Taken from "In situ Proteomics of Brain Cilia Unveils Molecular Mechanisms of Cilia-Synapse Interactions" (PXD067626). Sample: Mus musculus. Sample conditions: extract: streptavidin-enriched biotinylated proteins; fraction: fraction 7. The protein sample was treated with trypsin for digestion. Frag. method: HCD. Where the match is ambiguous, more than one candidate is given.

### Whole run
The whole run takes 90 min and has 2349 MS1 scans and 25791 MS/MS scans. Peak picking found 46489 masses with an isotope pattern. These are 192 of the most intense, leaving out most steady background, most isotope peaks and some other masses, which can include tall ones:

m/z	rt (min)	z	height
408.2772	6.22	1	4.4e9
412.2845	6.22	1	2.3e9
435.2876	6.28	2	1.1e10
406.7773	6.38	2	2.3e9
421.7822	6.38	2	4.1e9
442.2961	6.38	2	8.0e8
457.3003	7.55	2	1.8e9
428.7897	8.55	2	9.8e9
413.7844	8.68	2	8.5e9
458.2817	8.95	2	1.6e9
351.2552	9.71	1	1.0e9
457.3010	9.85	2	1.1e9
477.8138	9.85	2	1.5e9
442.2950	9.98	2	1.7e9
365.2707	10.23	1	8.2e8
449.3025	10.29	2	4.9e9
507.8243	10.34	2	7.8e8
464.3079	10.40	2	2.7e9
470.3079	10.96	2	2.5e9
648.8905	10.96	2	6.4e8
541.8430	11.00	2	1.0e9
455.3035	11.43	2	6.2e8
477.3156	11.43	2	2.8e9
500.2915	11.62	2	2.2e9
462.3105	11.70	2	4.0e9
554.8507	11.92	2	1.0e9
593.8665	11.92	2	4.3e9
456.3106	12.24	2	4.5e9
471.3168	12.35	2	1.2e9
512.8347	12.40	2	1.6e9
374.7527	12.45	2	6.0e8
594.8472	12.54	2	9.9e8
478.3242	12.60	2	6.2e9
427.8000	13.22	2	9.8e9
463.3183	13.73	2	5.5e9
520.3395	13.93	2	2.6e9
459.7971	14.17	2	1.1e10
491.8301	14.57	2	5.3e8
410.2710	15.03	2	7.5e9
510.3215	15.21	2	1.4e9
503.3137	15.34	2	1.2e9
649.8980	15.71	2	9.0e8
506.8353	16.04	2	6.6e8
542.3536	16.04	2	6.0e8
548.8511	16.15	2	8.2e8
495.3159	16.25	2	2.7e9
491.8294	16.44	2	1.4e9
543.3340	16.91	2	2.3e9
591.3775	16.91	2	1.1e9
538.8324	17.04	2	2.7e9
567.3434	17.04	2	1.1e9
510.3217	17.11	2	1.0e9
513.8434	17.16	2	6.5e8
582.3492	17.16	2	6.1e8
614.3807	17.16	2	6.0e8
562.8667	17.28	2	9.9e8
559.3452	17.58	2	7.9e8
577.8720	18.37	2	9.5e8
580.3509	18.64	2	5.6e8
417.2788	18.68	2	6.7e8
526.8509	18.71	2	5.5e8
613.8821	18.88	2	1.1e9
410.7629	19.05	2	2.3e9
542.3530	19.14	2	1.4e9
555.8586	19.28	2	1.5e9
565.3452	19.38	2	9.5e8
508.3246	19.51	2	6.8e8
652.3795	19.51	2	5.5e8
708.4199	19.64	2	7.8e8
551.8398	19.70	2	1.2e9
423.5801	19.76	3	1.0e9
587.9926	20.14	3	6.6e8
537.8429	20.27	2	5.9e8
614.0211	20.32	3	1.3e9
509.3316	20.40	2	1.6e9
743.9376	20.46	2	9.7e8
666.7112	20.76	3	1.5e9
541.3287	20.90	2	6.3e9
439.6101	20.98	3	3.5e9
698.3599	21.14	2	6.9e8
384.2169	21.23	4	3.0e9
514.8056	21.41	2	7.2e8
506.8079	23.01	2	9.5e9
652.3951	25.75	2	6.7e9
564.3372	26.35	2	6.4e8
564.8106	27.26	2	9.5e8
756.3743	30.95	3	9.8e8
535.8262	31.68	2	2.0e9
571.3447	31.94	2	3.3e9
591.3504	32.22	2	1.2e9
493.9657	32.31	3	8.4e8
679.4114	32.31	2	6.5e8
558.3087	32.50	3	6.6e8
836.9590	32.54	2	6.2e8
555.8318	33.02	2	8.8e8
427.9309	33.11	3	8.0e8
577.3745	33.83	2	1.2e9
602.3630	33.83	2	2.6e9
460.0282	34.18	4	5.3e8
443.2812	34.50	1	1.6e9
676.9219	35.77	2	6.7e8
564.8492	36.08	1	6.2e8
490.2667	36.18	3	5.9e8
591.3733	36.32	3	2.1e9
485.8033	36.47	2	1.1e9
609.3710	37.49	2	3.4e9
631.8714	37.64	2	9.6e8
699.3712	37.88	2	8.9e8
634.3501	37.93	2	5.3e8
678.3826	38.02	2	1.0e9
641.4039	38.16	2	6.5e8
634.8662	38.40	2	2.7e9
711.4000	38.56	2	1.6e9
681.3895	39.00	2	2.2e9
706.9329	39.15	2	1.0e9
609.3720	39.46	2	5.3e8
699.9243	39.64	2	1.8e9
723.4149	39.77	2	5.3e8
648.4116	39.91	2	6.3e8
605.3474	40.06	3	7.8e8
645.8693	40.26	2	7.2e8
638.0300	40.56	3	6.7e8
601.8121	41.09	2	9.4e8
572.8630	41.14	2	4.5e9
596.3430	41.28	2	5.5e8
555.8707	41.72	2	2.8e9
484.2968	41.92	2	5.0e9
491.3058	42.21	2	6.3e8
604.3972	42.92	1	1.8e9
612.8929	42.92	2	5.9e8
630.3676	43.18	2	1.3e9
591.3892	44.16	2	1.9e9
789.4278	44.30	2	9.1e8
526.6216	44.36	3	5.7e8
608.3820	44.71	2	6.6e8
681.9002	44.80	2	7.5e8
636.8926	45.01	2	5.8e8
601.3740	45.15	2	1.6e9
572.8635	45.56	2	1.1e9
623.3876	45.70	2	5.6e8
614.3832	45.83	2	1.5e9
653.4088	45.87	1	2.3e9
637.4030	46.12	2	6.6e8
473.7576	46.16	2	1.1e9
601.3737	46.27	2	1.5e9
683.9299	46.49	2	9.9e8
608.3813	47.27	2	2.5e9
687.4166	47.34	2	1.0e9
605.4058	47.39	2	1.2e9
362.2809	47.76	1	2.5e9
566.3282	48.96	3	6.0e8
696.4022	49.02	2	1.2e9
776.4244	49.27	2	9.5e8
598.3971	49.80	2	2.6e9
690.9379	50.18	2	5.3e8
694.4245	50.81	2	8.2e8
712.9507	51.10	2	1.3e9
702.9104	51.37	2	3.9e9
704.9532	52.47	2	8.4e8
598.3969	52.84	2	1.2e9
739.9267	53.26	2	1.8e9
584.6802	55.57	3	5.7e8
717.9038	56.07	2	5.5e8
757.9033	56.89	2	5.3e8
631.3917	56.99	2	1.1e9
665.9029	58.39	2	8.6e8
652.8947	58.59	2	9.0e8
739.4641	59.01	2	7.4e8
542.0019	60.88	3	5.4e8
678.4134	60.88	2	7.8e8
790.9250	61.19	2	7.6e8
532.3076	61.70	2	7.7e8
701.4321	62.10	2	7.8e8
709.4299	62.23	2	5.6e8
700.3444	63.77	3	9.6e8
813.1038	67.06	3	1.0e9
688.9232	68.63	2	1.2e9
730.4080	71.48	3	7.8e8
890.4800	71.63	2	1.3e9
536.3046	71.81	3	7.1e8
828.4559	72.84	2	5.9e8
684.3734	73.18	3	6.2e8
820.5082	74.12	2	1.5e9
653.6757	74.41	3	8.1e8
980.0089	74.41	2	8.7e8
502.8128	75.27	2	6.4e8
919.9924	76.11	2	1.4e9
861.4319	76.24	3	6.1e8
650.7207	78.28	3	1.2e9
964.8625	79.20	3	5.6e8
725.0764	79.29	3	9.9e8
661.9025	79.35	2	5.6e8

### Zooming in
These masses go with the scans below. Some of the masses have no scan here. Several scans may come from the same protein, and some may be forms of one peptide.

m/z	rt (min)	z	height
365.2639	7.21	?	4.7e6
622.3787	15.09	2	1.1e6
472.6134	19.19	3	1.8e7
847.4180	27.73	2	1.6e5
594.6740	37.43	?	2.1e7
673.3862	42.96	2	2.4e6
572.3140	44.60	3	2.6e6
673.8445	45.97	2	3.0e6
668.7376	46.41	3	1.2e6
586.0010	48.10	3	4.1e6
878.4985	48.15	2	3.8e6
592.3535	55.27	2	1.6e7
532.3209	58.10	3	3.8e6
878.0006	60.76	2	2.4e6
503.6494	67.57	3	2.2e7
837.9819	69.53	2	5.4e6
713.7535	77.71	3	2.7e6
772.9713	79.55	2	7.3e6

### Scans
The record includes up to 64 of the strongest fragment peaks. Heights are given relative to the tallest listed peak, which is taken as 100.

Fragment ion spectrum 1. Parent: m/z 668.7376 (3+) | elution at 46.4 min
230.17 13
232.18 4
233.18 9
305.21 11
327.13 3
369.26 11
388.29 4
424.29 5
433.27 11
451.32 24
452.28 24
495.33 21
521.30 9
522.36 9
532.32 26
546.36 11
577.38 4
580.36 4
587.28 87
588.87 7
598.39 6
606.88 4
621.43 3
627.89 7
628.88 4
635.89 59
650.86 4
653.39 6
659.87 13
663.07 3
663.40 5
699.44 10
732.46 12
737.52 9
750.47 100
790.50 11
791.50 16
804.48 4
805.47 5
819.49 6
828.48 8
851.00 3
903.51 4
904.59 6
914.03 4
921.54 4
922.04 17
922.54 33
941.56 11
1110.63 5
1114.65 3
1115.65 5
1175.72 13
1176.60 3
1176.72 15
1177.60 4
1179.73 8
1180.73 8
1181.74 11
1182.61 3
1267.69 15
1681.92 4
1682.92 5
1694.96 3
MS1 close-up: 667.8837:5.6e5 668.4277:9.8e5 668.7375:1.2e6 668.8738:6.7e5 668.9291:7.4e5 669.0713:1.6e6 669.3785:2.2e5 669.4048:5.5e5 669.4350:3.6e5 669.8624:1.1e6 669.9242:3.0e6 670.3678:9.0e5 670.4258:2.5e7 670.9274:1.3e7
Likeliest peptide: [TMTpro]-K[TMTpro]PNDIETFK[TMTpro]
Certainty: near certain
Alternative assignments: nothing close
Protein: Leucine-rich glioma-inactivated protein 1 (Lgi1, Q9JIA1)
Assigned peaks:
mz,ion
532.32,b4^2+
451.32,y1
1176.72,b5
1267.69,y8
369.26,b1^2+
941.56,y5
305.21,cleaved tag
699.44,y3
737.52,b1
828.48,y4
588.87,b5^2+
598.39,y2
653.39,b6^2+
663.40,precursor-17^3+ iso1
663.07,precursor-17^3+
327.13,int. PND

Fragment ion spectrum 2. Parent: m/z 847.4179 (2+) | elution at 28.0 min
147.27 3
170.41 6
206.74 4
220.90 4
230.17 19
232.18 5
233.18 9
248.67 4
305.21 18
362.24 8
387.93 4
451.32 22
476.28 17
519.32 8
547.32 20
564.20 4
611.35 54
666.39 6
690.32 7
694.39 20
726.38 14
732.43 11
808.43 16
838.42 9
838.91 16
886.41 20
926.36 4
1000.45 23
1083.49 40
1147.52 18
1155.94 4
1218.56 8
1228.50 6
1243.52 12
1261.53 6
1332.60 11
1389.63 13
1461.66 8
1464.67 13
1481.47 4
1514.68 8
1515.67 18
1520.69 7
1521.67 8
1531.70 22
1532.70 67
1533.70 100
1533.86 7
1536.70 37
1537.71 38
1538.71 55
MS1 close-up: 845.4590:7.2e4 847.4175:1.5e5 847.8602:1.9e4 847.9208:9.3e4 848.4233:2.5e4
Likeliest peptide: [TMTpro]-GNAFNC[Carbamidomethyl]DC[Carbamidomethyl]K[TMTpro]
Certainty: near certain
Alternative assignments: nothing close
Protein: Leucine-rich glioma-inactivated protein 1 (Lgi1, Q9JIA1)
Assigned peaks:
mz,ion
611.35,y2
1083.49,b7
1000.45,y5
451.32,y1
886.41,y4
694.39,b4
547.32,b3
1147.52,y6
305.21,cleaved tag
476.28,b2
838.91,precursor-17^2+
808.43,b5
726.38,y3
1243.52,b8
1332.60,y8
838.42,precursor-18^2+
1218.56,y7
519.32,a3
362.24,b1
666.39,a4

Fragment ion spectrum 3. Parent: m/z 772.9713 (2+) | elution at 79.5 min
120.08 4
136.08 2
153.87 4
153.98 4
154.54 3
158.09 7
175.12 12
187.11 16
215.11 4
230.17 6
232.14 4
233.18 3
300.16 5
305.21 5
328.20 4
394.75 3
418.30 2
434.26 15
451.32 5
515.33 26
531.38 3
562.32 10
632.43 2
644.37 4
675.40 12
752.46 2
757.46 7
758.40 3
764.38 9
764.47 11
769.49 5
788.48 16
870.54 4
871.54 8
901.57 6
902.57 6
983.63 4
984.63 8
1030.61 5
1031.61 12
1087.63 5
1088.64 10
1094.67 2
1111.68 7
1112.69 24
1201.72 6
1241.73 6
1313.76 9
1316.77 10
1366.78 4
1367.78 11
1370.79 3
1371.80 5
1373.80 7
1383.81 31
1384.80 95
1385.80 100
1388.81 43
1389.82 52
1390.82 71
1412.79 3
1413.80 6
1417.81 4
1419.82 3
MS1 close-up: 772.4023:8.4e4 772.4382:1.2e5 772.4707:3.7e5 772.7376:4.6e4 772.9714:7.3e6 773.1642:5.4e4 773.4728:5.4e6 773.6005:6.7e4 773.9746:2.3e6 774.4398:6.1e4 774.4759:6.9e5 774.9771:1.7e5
Likeliest peptide: [TMTpro]-EQLILEGLLGR
Certainty: near certain
Alternative assignments: nothing close
Protein: Protein deacetylase HDAC6 (Hdac6, Q9Z2V5)
Assigned peaks:
mz,ion
515.33,y5
788.48,b4
434.26,b1
175.12,y1
675.40,b3
562.32,b2
1111.68,y10
158.09,y1-17
757.46,y7
902.57,b5 iso1
901.57,b5
305.21,cleaved tag
300.16,int. LEG
1087.63,b7
1030.61,b6
328.20,y3-17
644.37,y6
983.63,y9
870.54,y8
232.14,y2
215.11,y2-17

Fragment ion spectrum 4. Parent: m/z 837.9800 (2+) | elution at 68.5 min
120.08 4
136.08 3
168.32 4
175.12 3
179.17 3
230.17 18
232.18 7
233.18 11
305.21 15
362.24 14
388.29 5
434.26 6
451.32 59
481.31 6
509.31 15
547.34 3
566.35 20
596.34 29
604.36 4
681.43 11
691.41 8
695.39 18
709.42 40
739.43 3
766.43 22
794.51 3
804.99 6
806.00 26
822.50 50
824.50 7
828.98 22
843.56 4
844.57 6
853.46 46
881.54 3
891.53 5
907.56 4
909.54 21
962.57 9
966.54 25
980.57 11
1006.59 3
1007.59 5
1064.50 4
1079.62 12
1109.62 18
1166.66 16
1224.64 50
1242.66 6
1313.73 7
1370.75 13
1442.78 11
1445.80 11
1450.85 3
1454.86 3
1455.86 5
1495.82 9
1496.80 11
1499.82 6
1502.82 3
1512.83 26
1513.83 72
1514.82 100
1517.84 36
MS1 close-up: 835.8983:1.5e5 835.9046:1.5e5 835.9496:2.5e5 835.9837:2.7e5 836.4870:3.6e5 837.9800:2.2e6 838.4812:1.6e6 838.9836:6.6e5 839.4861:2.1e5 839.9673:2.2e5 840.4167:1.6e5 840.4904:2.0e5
Likeliest peptide: [TMTpro]-GFSLLSAEDK[TMTpro]
Certainty: near certain
Alternative assignments: nothing close
Protein: Poly [ADP-ribose] polymerase 1 (Parp1, P11103)
Assigned peaks:
mz,ion
451.32,y1
1224.64,b9
822.50,b5
853.46,y5
709.42,b4
596.34,b3
966.54,y6
766.43,y4
828.98,precursor-18^2+
909.54,b6
566.35,y2
1109.62,b8
695.39,y3
1166.66,y8
305.21,cleaved tag
509.31,b2
362.24,b1
1079.62,y7
980.57,b7
681.43,a4
962.57,b7-18
691.41,b4-18
1313.73,y9
481.31,a2
891.53,b6-18
120.08,imm(F)
794.51,a5
881.54,a6

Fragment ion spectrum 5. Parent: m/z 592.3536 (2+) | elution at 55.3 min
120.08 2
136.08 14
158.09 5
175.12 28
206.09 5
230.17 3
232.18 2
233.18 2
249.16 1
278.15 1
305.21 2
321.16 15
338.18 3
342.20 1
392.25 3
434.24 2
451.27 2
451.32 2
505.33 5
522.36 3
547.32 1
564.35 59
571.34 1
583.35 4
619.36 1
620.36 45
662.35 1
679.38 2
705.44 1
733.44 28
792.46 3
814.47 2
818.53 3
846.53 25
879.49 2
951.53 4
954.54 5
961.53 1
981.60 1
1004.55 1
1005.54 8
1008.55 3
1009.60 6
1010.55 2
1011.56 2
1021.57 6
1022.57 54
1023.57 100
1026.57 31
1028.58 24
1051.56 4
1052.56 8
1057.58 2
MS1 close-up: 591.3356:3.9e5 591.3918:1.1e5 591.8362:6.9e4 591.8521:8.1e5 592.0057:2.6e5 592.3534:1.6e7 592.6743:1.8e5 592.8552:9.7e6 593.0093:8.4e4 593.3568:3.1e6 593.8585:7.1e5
Likeliest peptide: [TMTpro]-SLDLIYR
Certainty: near certain
Alternative assignments: nothing close
Protein: cAMP-dependent protein kinase catalytic subunit beta (Prkacb, P68181) (or a close relative)
Assigned peaks:
mz,ion
564.35,y4
620.36,b3
733.44,b4
175.12,y1
846.53,b5
321.16,y2-17
136.08,imm(Y)
1009.60,b6
158.09,y1-17
505.33,b2
583.35,precursor-18^2+
338.18,y2
392.25,b1
792.46,y6
818.53,a5
679.38,y5
451.27,y3
305.21,cleaved tag
434.24,y3-17
705.44,a4
662.35,y5-17
981.60,a6
342.20,int. LDL
547.32,y4-17

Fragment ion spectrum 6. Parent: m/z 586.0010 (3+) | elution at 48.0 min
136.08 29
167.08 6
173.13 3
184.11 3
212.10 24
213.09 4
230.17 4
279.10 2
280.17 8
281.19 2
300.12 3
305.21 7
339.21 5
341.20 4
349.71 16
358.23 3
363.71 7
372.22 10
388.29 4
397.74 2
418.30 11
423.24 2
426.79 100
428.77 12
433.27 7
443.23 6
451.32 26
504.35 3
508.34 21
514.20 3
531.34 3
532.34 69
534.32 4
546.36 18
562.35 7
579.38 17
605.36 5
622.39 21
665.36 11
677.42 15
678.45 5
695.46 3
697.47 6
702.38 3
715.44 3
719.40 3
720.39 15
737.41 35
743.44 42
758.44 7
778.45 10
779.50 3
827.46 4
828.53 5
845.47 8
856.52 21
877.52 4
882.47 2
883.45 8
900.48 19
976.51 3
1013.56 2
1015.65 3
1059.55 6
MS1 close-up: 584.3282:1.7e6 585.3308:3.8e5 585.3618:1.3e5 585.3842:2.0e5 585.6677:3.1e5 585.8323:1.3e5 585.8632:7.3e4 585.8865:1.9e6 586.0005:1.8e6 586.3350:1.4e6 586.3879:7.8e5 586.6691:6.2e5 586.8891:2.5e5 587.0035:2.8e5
Likeliest peptide: [TMTpro]-LNPNLYDNGK[TMTpro]
Certainty: near certain
Alternative assignments: nothing close
Protein: (E3-independent) E2 ubiquitin-conjugating enzyme UBE2O (Ube2o, Q6ZPJ3)
Assigned peaks:
mz,ion
532.34,b2
743.44,b4
737.41,y4
136.08,imm(Y)
451.32,y1
212.10,int. NP
508.34,y2
622.39,y3
856.52,b5
900.48,y5
720.39,y4-17
418.30,b1
883.45,y5-17
305.21,cleaved tag
605.36,y3-17
828.53,a5
719.40,y4-18
504.35,a2
715.44,a4
184.11,int. NP-28
1013.56,y6
882.47,y5-18
279.10,int. YD

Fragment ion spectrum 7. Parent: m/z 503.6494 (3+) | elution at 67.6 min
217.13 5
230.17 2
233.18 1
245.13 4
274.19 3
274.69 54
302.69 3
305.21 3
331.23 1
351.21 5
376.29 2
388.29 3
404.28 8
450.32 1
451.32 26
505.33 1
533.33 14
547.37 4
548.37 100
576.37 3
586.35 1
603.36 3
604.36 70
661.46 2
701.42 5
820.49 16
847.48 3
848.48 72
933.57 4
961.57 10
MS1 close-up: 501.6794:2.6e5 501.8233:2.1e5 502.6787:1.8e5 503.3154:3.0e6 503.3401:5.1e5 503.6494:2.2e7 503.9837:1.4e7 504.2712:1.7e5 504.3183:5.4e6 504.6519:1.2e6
Likeliest peptide: [TMTpro]-VEAPFIPK[TMTpro]
Certainty: near certain
Alternative assignments: nothing close
Protein: cAMP-dependent protein kinase catalytic subunit beta (Prkacb, P68181) (or a close relative)
Assigned peaks:
mz,ion
548.37,y2
848.48,b5
604.36,b3
274.69,y2^2+
451.32,y1
820.49,a5
533.33,b2
961.57,b6
404.28,b1
217.13,int. PF-28
701.42,b4
933.57,a6
245.13,int. PF
305.21,cleaved tag
576.37,a3
661.46,y3
376.29,a1
586.35,b3-18
505.33,a2
331.23,y3^2+

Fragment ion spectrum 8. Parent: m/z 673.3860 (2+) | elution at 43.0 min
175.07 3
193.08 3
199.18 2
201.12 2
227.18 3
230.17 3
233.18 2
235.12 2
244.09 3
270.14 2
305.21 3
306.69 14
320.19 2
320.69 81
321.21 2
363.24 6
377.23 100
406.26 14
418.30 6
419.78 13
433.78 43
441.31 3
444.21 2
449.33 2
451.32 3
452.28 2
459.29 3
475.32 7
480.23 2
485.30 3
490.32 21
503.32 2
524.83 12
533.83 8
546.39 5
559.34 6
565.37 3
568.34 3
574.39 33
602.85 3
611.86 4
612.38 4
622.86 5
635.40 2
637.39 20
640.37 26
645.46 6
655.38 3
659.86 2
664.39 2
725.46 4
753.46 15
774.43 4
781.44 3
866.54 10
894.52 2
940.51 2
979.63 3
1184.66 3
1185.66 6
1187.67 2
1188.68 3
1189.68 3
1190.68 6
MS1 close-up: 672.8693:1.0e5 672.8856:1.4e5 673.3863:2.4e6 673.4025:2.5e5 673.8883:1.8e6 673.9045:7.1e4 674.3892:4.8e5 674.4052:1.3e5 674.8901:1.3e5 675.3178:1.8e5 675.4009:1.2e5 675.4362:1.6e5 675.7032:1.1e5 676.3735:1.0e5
Likeliest peptide: [TMTpro]-TPHLILSSSS
Certainty: near certain
Alternative assignments: nothing close
Protein: Leucine-rich glioma-inactivated protein 1 (Lgi1, Q9JIA1)
Assigned peaks:
mz,ion
433.78,b5^2+
640.37,b3
490.32,b6^2+
753.46,b4
406.26,b1
524.83,b7-18^2+
866.54,b5
533.83,b7^2+
475.32,a2
725.46,a4
611.86,b9-18^2+
612.38,a3
175.07,y2-18
568.34,b8-18^2+
305.21,cleaved tag
485.30,b2-18
193.08,y2
979.63,b6
940.51,y9
480.23,y5
664.39,precursor-18^2+
503.32,b2

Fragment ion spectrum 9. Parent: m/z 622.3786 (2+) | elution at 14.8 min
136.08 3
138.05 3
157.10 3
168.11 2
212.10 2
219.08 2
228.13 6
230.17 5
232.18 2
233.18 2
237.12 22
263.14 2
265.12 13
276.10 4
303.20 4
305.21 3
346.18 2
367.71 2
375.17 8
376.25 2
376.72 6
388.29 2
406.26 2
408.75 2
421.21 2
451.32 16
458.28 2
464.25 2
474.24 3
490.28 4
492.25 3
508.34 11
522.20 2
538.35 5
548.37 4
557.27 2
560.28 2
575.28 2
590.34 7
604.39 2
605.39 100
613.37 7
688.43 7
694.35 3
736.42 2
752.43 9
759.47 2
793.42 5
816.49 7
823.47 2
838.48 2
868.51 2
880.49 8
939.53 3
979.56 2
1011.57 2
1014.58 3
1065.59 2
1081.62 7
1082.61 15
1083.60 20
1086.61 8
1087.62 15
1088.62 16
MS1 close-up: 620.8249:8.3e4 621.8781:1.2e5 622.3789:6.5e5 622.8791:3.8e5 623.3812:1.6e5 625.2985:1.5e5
Likeliest peptide: [TMTpro]-ASSSVGK[TMTpro]
Certainty: likely
Alternative assignments: nothing close
Protein: Pre-mRNA 3'-end-processing factor FIP1 (Fip1l1, Q9D824), if the peptide is right
Assigned peaks:
mz,ion
451.32,y1
508.34,y2
613.37,precursor-18^2+
305.21,cleaved tag
376.25,b1
736.42,b5
868.51,y6

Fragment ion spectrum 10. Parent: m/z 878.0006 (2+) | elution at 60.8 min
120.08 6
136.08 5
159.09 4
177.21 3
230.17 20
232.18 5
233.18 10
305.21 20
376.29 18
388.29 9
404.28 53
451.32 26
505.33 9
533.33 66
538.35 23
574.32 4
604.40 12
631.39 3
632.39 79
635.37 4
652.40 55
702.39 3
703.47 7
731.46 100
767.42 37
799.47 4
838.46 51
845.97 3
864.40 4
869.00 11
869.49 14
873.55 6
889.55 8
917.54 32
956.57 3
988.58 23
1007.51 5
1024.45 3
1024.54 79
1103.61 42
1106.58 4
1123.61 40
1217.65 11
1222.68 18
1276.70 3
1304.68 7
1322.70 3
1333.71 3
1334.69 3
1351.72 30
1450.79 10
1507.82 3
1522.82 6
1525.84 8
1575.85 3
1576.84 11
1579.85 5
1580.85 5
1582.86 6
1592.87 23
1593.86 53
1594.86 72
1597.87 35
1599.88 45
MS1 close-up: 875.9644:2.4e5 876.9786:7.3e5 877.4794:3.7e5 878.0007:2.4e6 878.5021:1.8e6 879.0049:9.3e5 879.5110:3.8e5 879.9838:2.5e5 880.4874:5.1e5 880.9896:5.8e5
Likeliest peptide: [TMTpro]-VEVVWADNSK[TMTpro]
Certainty: near certain
Alternative assignments: nothing close
Protein: (E3-independent) E2 ubiquitin-conjugating enzyme UBE2O (Ube2o, Q6ZPJ3)
Assigned peaks:
mz,ion
731.46,b4
1024.54,y6
632.39,b3
533.33,b2
652.40,y3
404.28,b1
838.46,y5
1103.61,b7
1123.61,y7
767.42,y4
917.54,b5
1351.72,y9
451.32,y1
988.58,b6
538.35,y2
305.21,cleaved tag
376.29,a1
1222.68,y8
869.49,precursor-17^2+
604.40,a3
869.00,precursor-18^2+
1217.65,b8
505.33,a2
889.55,a5
1304.68,b9
703.47,a4
1007.51,y6-17
159.09,imm(W)
1106.58,y7-17
635.37,y3-17
1334.69,y9-17
1333.71,y9-18

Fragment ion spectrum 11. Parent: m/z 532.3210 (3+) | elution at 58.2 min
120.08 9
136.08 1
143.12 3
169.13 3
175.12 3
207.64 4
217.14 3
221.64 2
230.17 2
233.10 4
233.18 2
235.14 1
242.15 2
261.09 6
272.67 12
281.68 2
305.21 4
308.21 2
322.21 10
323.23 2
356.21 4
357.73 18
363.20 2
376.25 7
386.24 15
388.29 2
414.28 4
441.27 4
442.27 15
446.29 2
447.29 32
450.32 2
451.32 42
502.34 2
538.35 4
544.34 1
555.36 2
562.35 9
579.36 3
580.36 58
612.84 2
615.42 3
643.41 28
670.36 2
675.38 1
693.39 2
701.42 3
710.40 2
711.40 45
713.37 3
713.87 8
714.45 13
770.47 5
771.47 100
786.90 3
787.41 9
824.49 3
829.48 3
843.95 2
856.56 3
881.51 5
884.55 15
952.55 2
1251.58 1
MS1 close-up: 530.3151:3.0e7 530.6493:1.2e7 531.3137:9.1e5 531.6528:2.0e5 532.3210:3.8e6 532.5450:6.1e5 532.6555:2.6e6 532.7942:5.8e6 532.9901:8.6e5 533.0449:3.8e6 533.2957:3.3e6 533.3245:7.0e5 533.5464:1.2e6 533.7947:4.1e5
Likeliest peptide: [TMTpro]-AAPVAGLMEK[TMTpro]
Certainty: near certain
Alternative assignments: nothing close
Protein: (E3-independent) E2 ubiquitin-conjugating enzyme UBE2O (Ube2o, Q6ZPJ3)
Assigned peaks:
mz,ion
771.47,b6
580.36,y2
711.40,y3
451.32,y1
447.29,b2
643.41,b4
884.55,b7
714.45,b5
562.35,y2-18
376.25,b1
261.09,int. ME
881.51,y5
233.10,int. ME-28
305.21,cleaved tag
356.21,y3^2+
615.42,a4
856.56,a7
824.49,y4
952.55,y6
693.39,y3-18
242.15,int. AGL
281.68,y2-18^2+
544.34,b3

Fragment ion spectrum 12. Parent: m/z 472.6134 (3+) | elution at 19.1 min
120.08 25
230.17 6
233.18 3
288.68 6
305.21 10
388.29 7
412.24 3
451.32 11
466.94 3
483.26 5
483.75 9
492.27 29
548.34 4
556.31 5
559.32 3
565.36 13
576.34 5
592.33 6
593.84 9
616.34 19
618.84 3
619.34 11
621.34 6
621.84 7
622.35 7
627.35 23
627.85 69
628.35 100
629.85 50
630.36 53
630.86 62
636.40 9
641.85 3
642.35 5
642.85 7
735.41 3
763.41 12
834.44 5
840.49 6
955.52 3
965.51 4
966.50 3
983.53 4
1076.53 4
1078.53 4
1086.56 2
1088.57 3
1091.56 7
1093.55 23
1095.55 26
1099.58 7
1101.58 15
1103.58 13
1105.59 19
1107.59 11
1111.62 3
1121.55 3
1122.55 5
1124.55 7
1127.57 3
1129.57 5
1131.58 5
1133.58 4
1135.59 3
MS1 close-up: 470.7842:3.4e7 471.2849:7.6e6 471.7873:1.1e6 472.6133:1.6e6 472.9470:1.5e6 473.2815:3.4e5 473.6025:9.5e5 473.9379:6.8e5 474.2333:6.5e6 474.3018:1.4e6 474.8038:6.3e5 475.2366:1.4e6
Likeliest peptide: [TMTpro]-RDGFANK[TMTpro]
Certainty: near certain
Alternative assignments: nothing close
Protein: Leucine-rich glioma-inactivated protein 1 (Lgi1, Q9JIA1)
Assigned peaks:
mz,ion
120.08,imm(F)
616.34,b3-17
565.36,y2
763.41,b4-17
451.32,y1
305.21,cleaved tag
636.40,y3
288.68,b2^2+
840.49,y5
576.34,b2
834.44,b5-17
483.26,b6^2+
965.51,b6
559.32,b2-17
955.52,y6
466.94,precursor-17^3+

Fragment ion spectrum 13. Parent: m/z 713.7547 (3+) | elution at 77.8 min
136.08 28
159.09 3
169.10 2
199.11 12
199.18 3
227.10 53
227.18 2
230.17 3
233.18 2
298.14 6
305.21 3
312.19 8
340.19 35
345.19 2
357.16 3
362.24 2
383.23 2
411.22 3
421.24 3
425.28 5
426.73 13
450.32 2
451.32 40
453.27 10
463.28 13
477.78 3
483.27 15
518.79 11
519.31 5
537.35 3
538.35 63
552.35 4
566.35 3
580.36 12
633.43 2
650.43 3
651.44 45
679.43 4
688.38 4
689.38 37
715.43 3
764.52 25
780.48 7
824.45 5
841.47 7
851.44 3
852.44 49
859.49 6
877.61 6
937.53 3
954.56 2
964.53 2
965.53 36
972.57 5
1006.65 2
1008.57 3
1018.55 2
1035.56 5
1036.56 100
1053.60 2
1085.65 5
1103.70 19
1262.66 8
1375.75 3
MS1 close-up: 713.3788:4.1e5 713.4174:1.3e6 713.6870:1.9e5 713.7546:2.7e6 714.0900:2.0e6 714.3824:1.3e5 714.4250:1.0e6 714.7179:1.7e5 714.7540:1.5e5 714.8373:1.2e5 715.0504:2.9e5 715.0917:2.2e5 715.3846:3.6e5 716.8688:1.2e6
Likeliest peptide: [TMTpro]-GTPEYLAPEIILSK[TMTpro]
Certainty: near certain
Alternative assignments: nothing close
Protein: cAMP-dependent protein kinase catalytic subunit beta (Prkacb, P68181) (or a close relative)
Assigned peaks:
mz,ion
1036.56,b7
538.35,y2
227.10,int. PE
852.44,b5
651.44,y3
451.32,y1
689.38,b4
965.53,b6
340.19,int. PEI
136.08,imm(Y)
764.52,y4
1103.70,y7
463.28,b2
199.11,int. TP
453.27,int. PEII
1262.66,b9
877.61,y5
298.14,int. APE
824.45,a5
552.35,y7^2+
199.18,int. II-28
305.21,cleaved tag
937.53,a6
566.35,int. PEIIL
1008.57,a7
1375.75,b10
411.22,int. LAPE
1018.55,b7-18
227.18,int. II
1006.65,y6
633.43,y3-18
362.24,b1
169.10,int. AP

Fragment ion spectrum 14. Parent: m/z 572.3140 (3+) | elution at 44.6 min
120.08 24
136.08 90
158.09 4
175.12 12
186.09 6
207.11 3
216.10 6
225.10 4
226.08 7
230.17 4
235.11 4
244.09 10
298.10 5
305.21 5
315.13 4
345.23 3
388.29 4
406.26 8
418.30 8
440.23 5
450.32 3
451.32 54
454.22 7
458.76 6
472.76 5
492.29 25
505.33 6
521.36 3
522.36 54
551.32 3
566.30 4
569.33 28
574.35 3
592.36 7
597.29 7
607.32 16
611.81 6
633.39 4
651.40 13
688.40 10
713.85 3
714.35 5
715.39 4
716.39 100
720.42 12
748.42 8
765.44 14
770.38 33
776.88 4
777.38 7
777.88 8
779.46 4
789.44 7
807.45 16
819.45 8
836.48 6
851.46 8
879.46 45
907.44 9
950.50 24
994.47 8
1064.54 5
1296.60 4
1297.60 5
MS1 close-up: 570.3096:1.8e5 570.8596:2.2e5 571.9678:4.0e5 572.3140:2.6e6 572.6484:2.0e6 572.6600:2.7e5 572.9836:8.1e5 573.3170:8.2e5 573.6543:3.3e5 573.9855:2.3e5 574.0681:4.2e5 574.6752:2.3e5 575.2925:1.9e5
Likeliest peptide: [TMTpro]-TYFYANEAK[TMTpro]
Certainty: near certain
Alternative assignments: nothing close
Protein: Proline dehydrogenase 1, mitochondrial (Prodh, Q9WU79)
Assigned peaks:
mz,ion
716.39,b3
136.08,imm(Y)
522.36,y2
451.32,y1
879.46,b4
569.33,b2
950.50,b5
120.08,imm(F)
765.44,y4
651.40,y3
244.09,int. NE
688.40,a3
851.46,a4
406.26,b1
748.42,y4-17
819.45,y5-17
226.08,int. NE-18
216.10,int. NE-28
186.09,int. AN
505.33,y2-17
836.48,y5
1064.54,b6
305.21,cleaved tag
158.09,int. AN-28
235.11,int. YA
315.13,int. ANE
633.39,y3-18
207.11,int. YA-28
551.32,b2-18

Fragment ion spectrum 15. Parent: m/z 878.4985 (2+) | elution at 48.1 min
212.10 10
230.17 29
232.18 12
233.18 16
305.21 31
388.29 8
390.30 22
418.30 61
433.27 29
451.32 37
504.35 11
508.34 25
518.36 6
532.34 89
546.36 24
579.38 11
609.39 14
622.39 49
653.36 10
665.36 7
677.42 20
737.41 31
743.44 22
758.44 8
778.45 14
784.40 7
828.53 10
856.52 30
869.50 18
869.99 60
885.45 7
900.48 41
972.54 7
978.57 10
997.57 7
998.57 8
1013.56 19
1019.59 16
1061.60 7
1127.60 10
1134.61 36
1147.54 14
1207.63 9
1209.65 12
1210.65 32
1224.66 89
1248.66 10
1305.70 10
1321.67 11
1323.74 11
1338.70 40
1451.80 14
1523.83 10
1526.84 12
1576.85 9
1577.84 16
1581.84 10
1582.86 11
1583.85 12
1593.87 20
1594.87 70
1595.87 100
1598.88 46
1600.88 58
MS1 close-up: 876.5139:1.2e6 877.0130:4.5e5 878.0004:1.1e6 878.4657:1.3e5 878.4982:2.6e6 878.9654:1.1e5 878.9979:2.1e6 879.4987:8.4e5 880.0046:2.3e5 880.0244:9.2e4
The same neutral mass as scan 6, at another charge and at about the same time. Recurring here: that scan's b4, b5, y1, y2, y3, y4, y5 and y6.
Likeliest peptide: [TMTpro]-LNPNLYDNGK[TMTpro]
Certainty: near certain
Alternative assignments: nothing close
Protein: (E3-independent) E2 ubiquitin-conjugating enzyme UBE2O (Ube2o, Q6ZPJ3)
Assigned peaks:
mz,ion
1224.66,y8
532.34,b2
418.30,b1
869.99,precursor-17^2+
622.39,y3
900.48,y5
1338.70,y9
451.32,y1
1134.61,b7
305.21,cleaved tag
737.41,y4
856.52,b5
508.34,y2
743.44,b4
390.30,a1
1013.56,y6
869.50,precursor-18^2+
1019.59,b6
504.35,a2
1321.67,y9-17
212.10,int. NP
1248.66,b8
1127.60,y7
828.53,a5
1207.63,y8-17

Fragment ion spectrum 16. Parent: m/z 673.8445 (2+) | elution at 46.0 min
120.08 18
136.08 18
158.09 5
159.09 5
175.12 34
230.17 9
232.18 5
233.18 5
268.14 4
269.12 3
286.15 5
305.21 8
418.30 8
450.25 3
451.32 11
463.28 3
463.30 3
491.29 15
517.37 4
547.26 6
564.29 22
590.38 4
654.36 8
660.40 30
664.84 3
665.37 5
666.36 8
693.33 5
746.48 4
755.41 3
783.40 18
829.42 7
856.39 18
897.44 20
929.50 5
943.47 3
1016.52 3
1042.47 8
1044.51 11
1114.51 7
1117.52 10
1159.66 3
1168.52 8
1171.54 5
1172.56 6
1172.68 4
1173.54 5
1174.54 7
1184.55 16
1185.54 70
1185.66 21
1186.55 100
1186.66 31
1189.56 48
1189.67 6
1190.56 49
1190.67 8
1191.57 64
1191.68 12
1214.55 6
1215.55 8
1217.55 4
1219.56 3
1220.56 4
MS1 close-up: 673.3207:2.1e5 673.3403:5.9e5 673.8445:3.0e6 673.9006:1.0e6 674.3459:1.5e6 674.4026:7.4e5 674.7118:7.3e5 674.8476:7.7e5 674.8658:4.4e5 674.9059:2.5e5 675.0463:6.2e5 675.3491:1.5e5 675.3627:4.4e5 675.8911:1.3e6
Likeliest peptide: [TMTpro]-WYENFQR
Certainty: near certain
Alternative assignments: nothing close
Protein: Protein Hikeshi (Hikeshi, Q9DD02)
Assigned peaks:
mz,ion
175.12,y1
564.29,y4
897.44,b4
856.39,y6
120.08,imm(F)
783.40,b3
136.08,imm(Y)
491.29,b1
1044.51,b5
654.36,b2
305.21,cleaved tag
1172.56,b6
547.26,y4-17
159.09,imm(W)
286.15,y2-17
158.09,y1-17
693.33,y5
755.41,a3
1016.52,a5
450.25,y3
463.30,a1
664.84,precursor-18^2+

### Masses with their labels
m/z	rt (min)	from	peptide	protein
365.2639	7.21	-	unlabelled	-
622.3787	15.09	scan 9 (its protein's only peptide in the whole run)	[TMTpro]-ASSSVGK[TMTpro] (uncertain)	Fip1l1, if the peptide is right (rests on one peptide)
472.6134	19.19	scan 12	[TMTpro]-RDGFANK[TMTpro]	Lgi1
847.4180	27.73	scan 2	[TMTpro]-GNAFNC[Carbamidomethyl]DC[Carbamidomethyl]K[TMTpro]	Lgi1
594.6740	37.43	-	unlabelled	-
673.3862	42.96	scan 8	[TMTpro]-TPHLILSSSS	Lgi1
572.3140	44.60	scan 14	[TMTpro]-TYFYANEAK[TMTpro]	Prodh
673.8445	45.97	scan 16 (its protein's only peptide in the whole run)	[TMTpro]-WYENFQR	Hikeshi (rests on one peptide)
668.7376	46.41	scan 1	[TMTpro]-K[TMTpro]PNDIETFK[TMTpro]	Lgi1
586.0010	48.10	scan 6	[TMTpro]-LNPNLYDNGK[TMTpro]	Ube2o
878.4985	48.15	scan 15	[TMTpro]-LNPNLYDNGK[TMTpro]	Ube2o
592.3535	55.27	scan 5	[TMTpro]-SLDLIYR	Prkacb (or a close relative)
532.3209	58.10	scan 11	[TMTpro]-AAPVAGLMEK[TMTpro]	Ube2o
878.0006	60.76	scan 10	[TMTpro]-VEVVWADNSK[TMTpro]	Ube2o
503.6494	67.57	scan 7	[TMTpro]-VEAPFIPK[TMTpro]	Prkacb (or a close relative)
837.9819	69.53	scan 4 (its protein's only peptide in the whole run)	[TMTpro]-GFSLLSAEDK[TMTpro]	Parp1 (rests on one peptide)
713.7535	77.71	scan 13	[TMTpro]-GTPEYLAPEIILSK[TMTpro]	Prkacb (or a close relative)
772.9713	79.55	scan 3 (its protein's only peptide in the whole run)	[TMTpro]-EQLILEGLLGR	Hdac6 (rests on one peptide)

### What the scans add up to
- Scans 1, 2, 8 and 12: 4 peptides of Leucine-rich glioma-inactivated protein 1 (Lgi1, Q9JIA1). These scans cover residues 172-180, 311-317, 331-339 and 396-405 of its 557 residues.
- Scans 5, 7 and 13: 3 peptides of cAMP-dependent protein kinase catalytic subunit beta (Prkacb, P68181). These scans cover residues 160-166, 201-214 and 311-318 of its 351 residues. Each could also come from a close relative.
- Scans 6, 10, 11 and 15: 3 peptides of (E3-independent) E2 ubiquitin-conjugating enzyme UBE2O (Ube2o, Q6ZPJ3). These scans cover residues 685-694, 789-798 and 1026-1035 of its 1288 residues.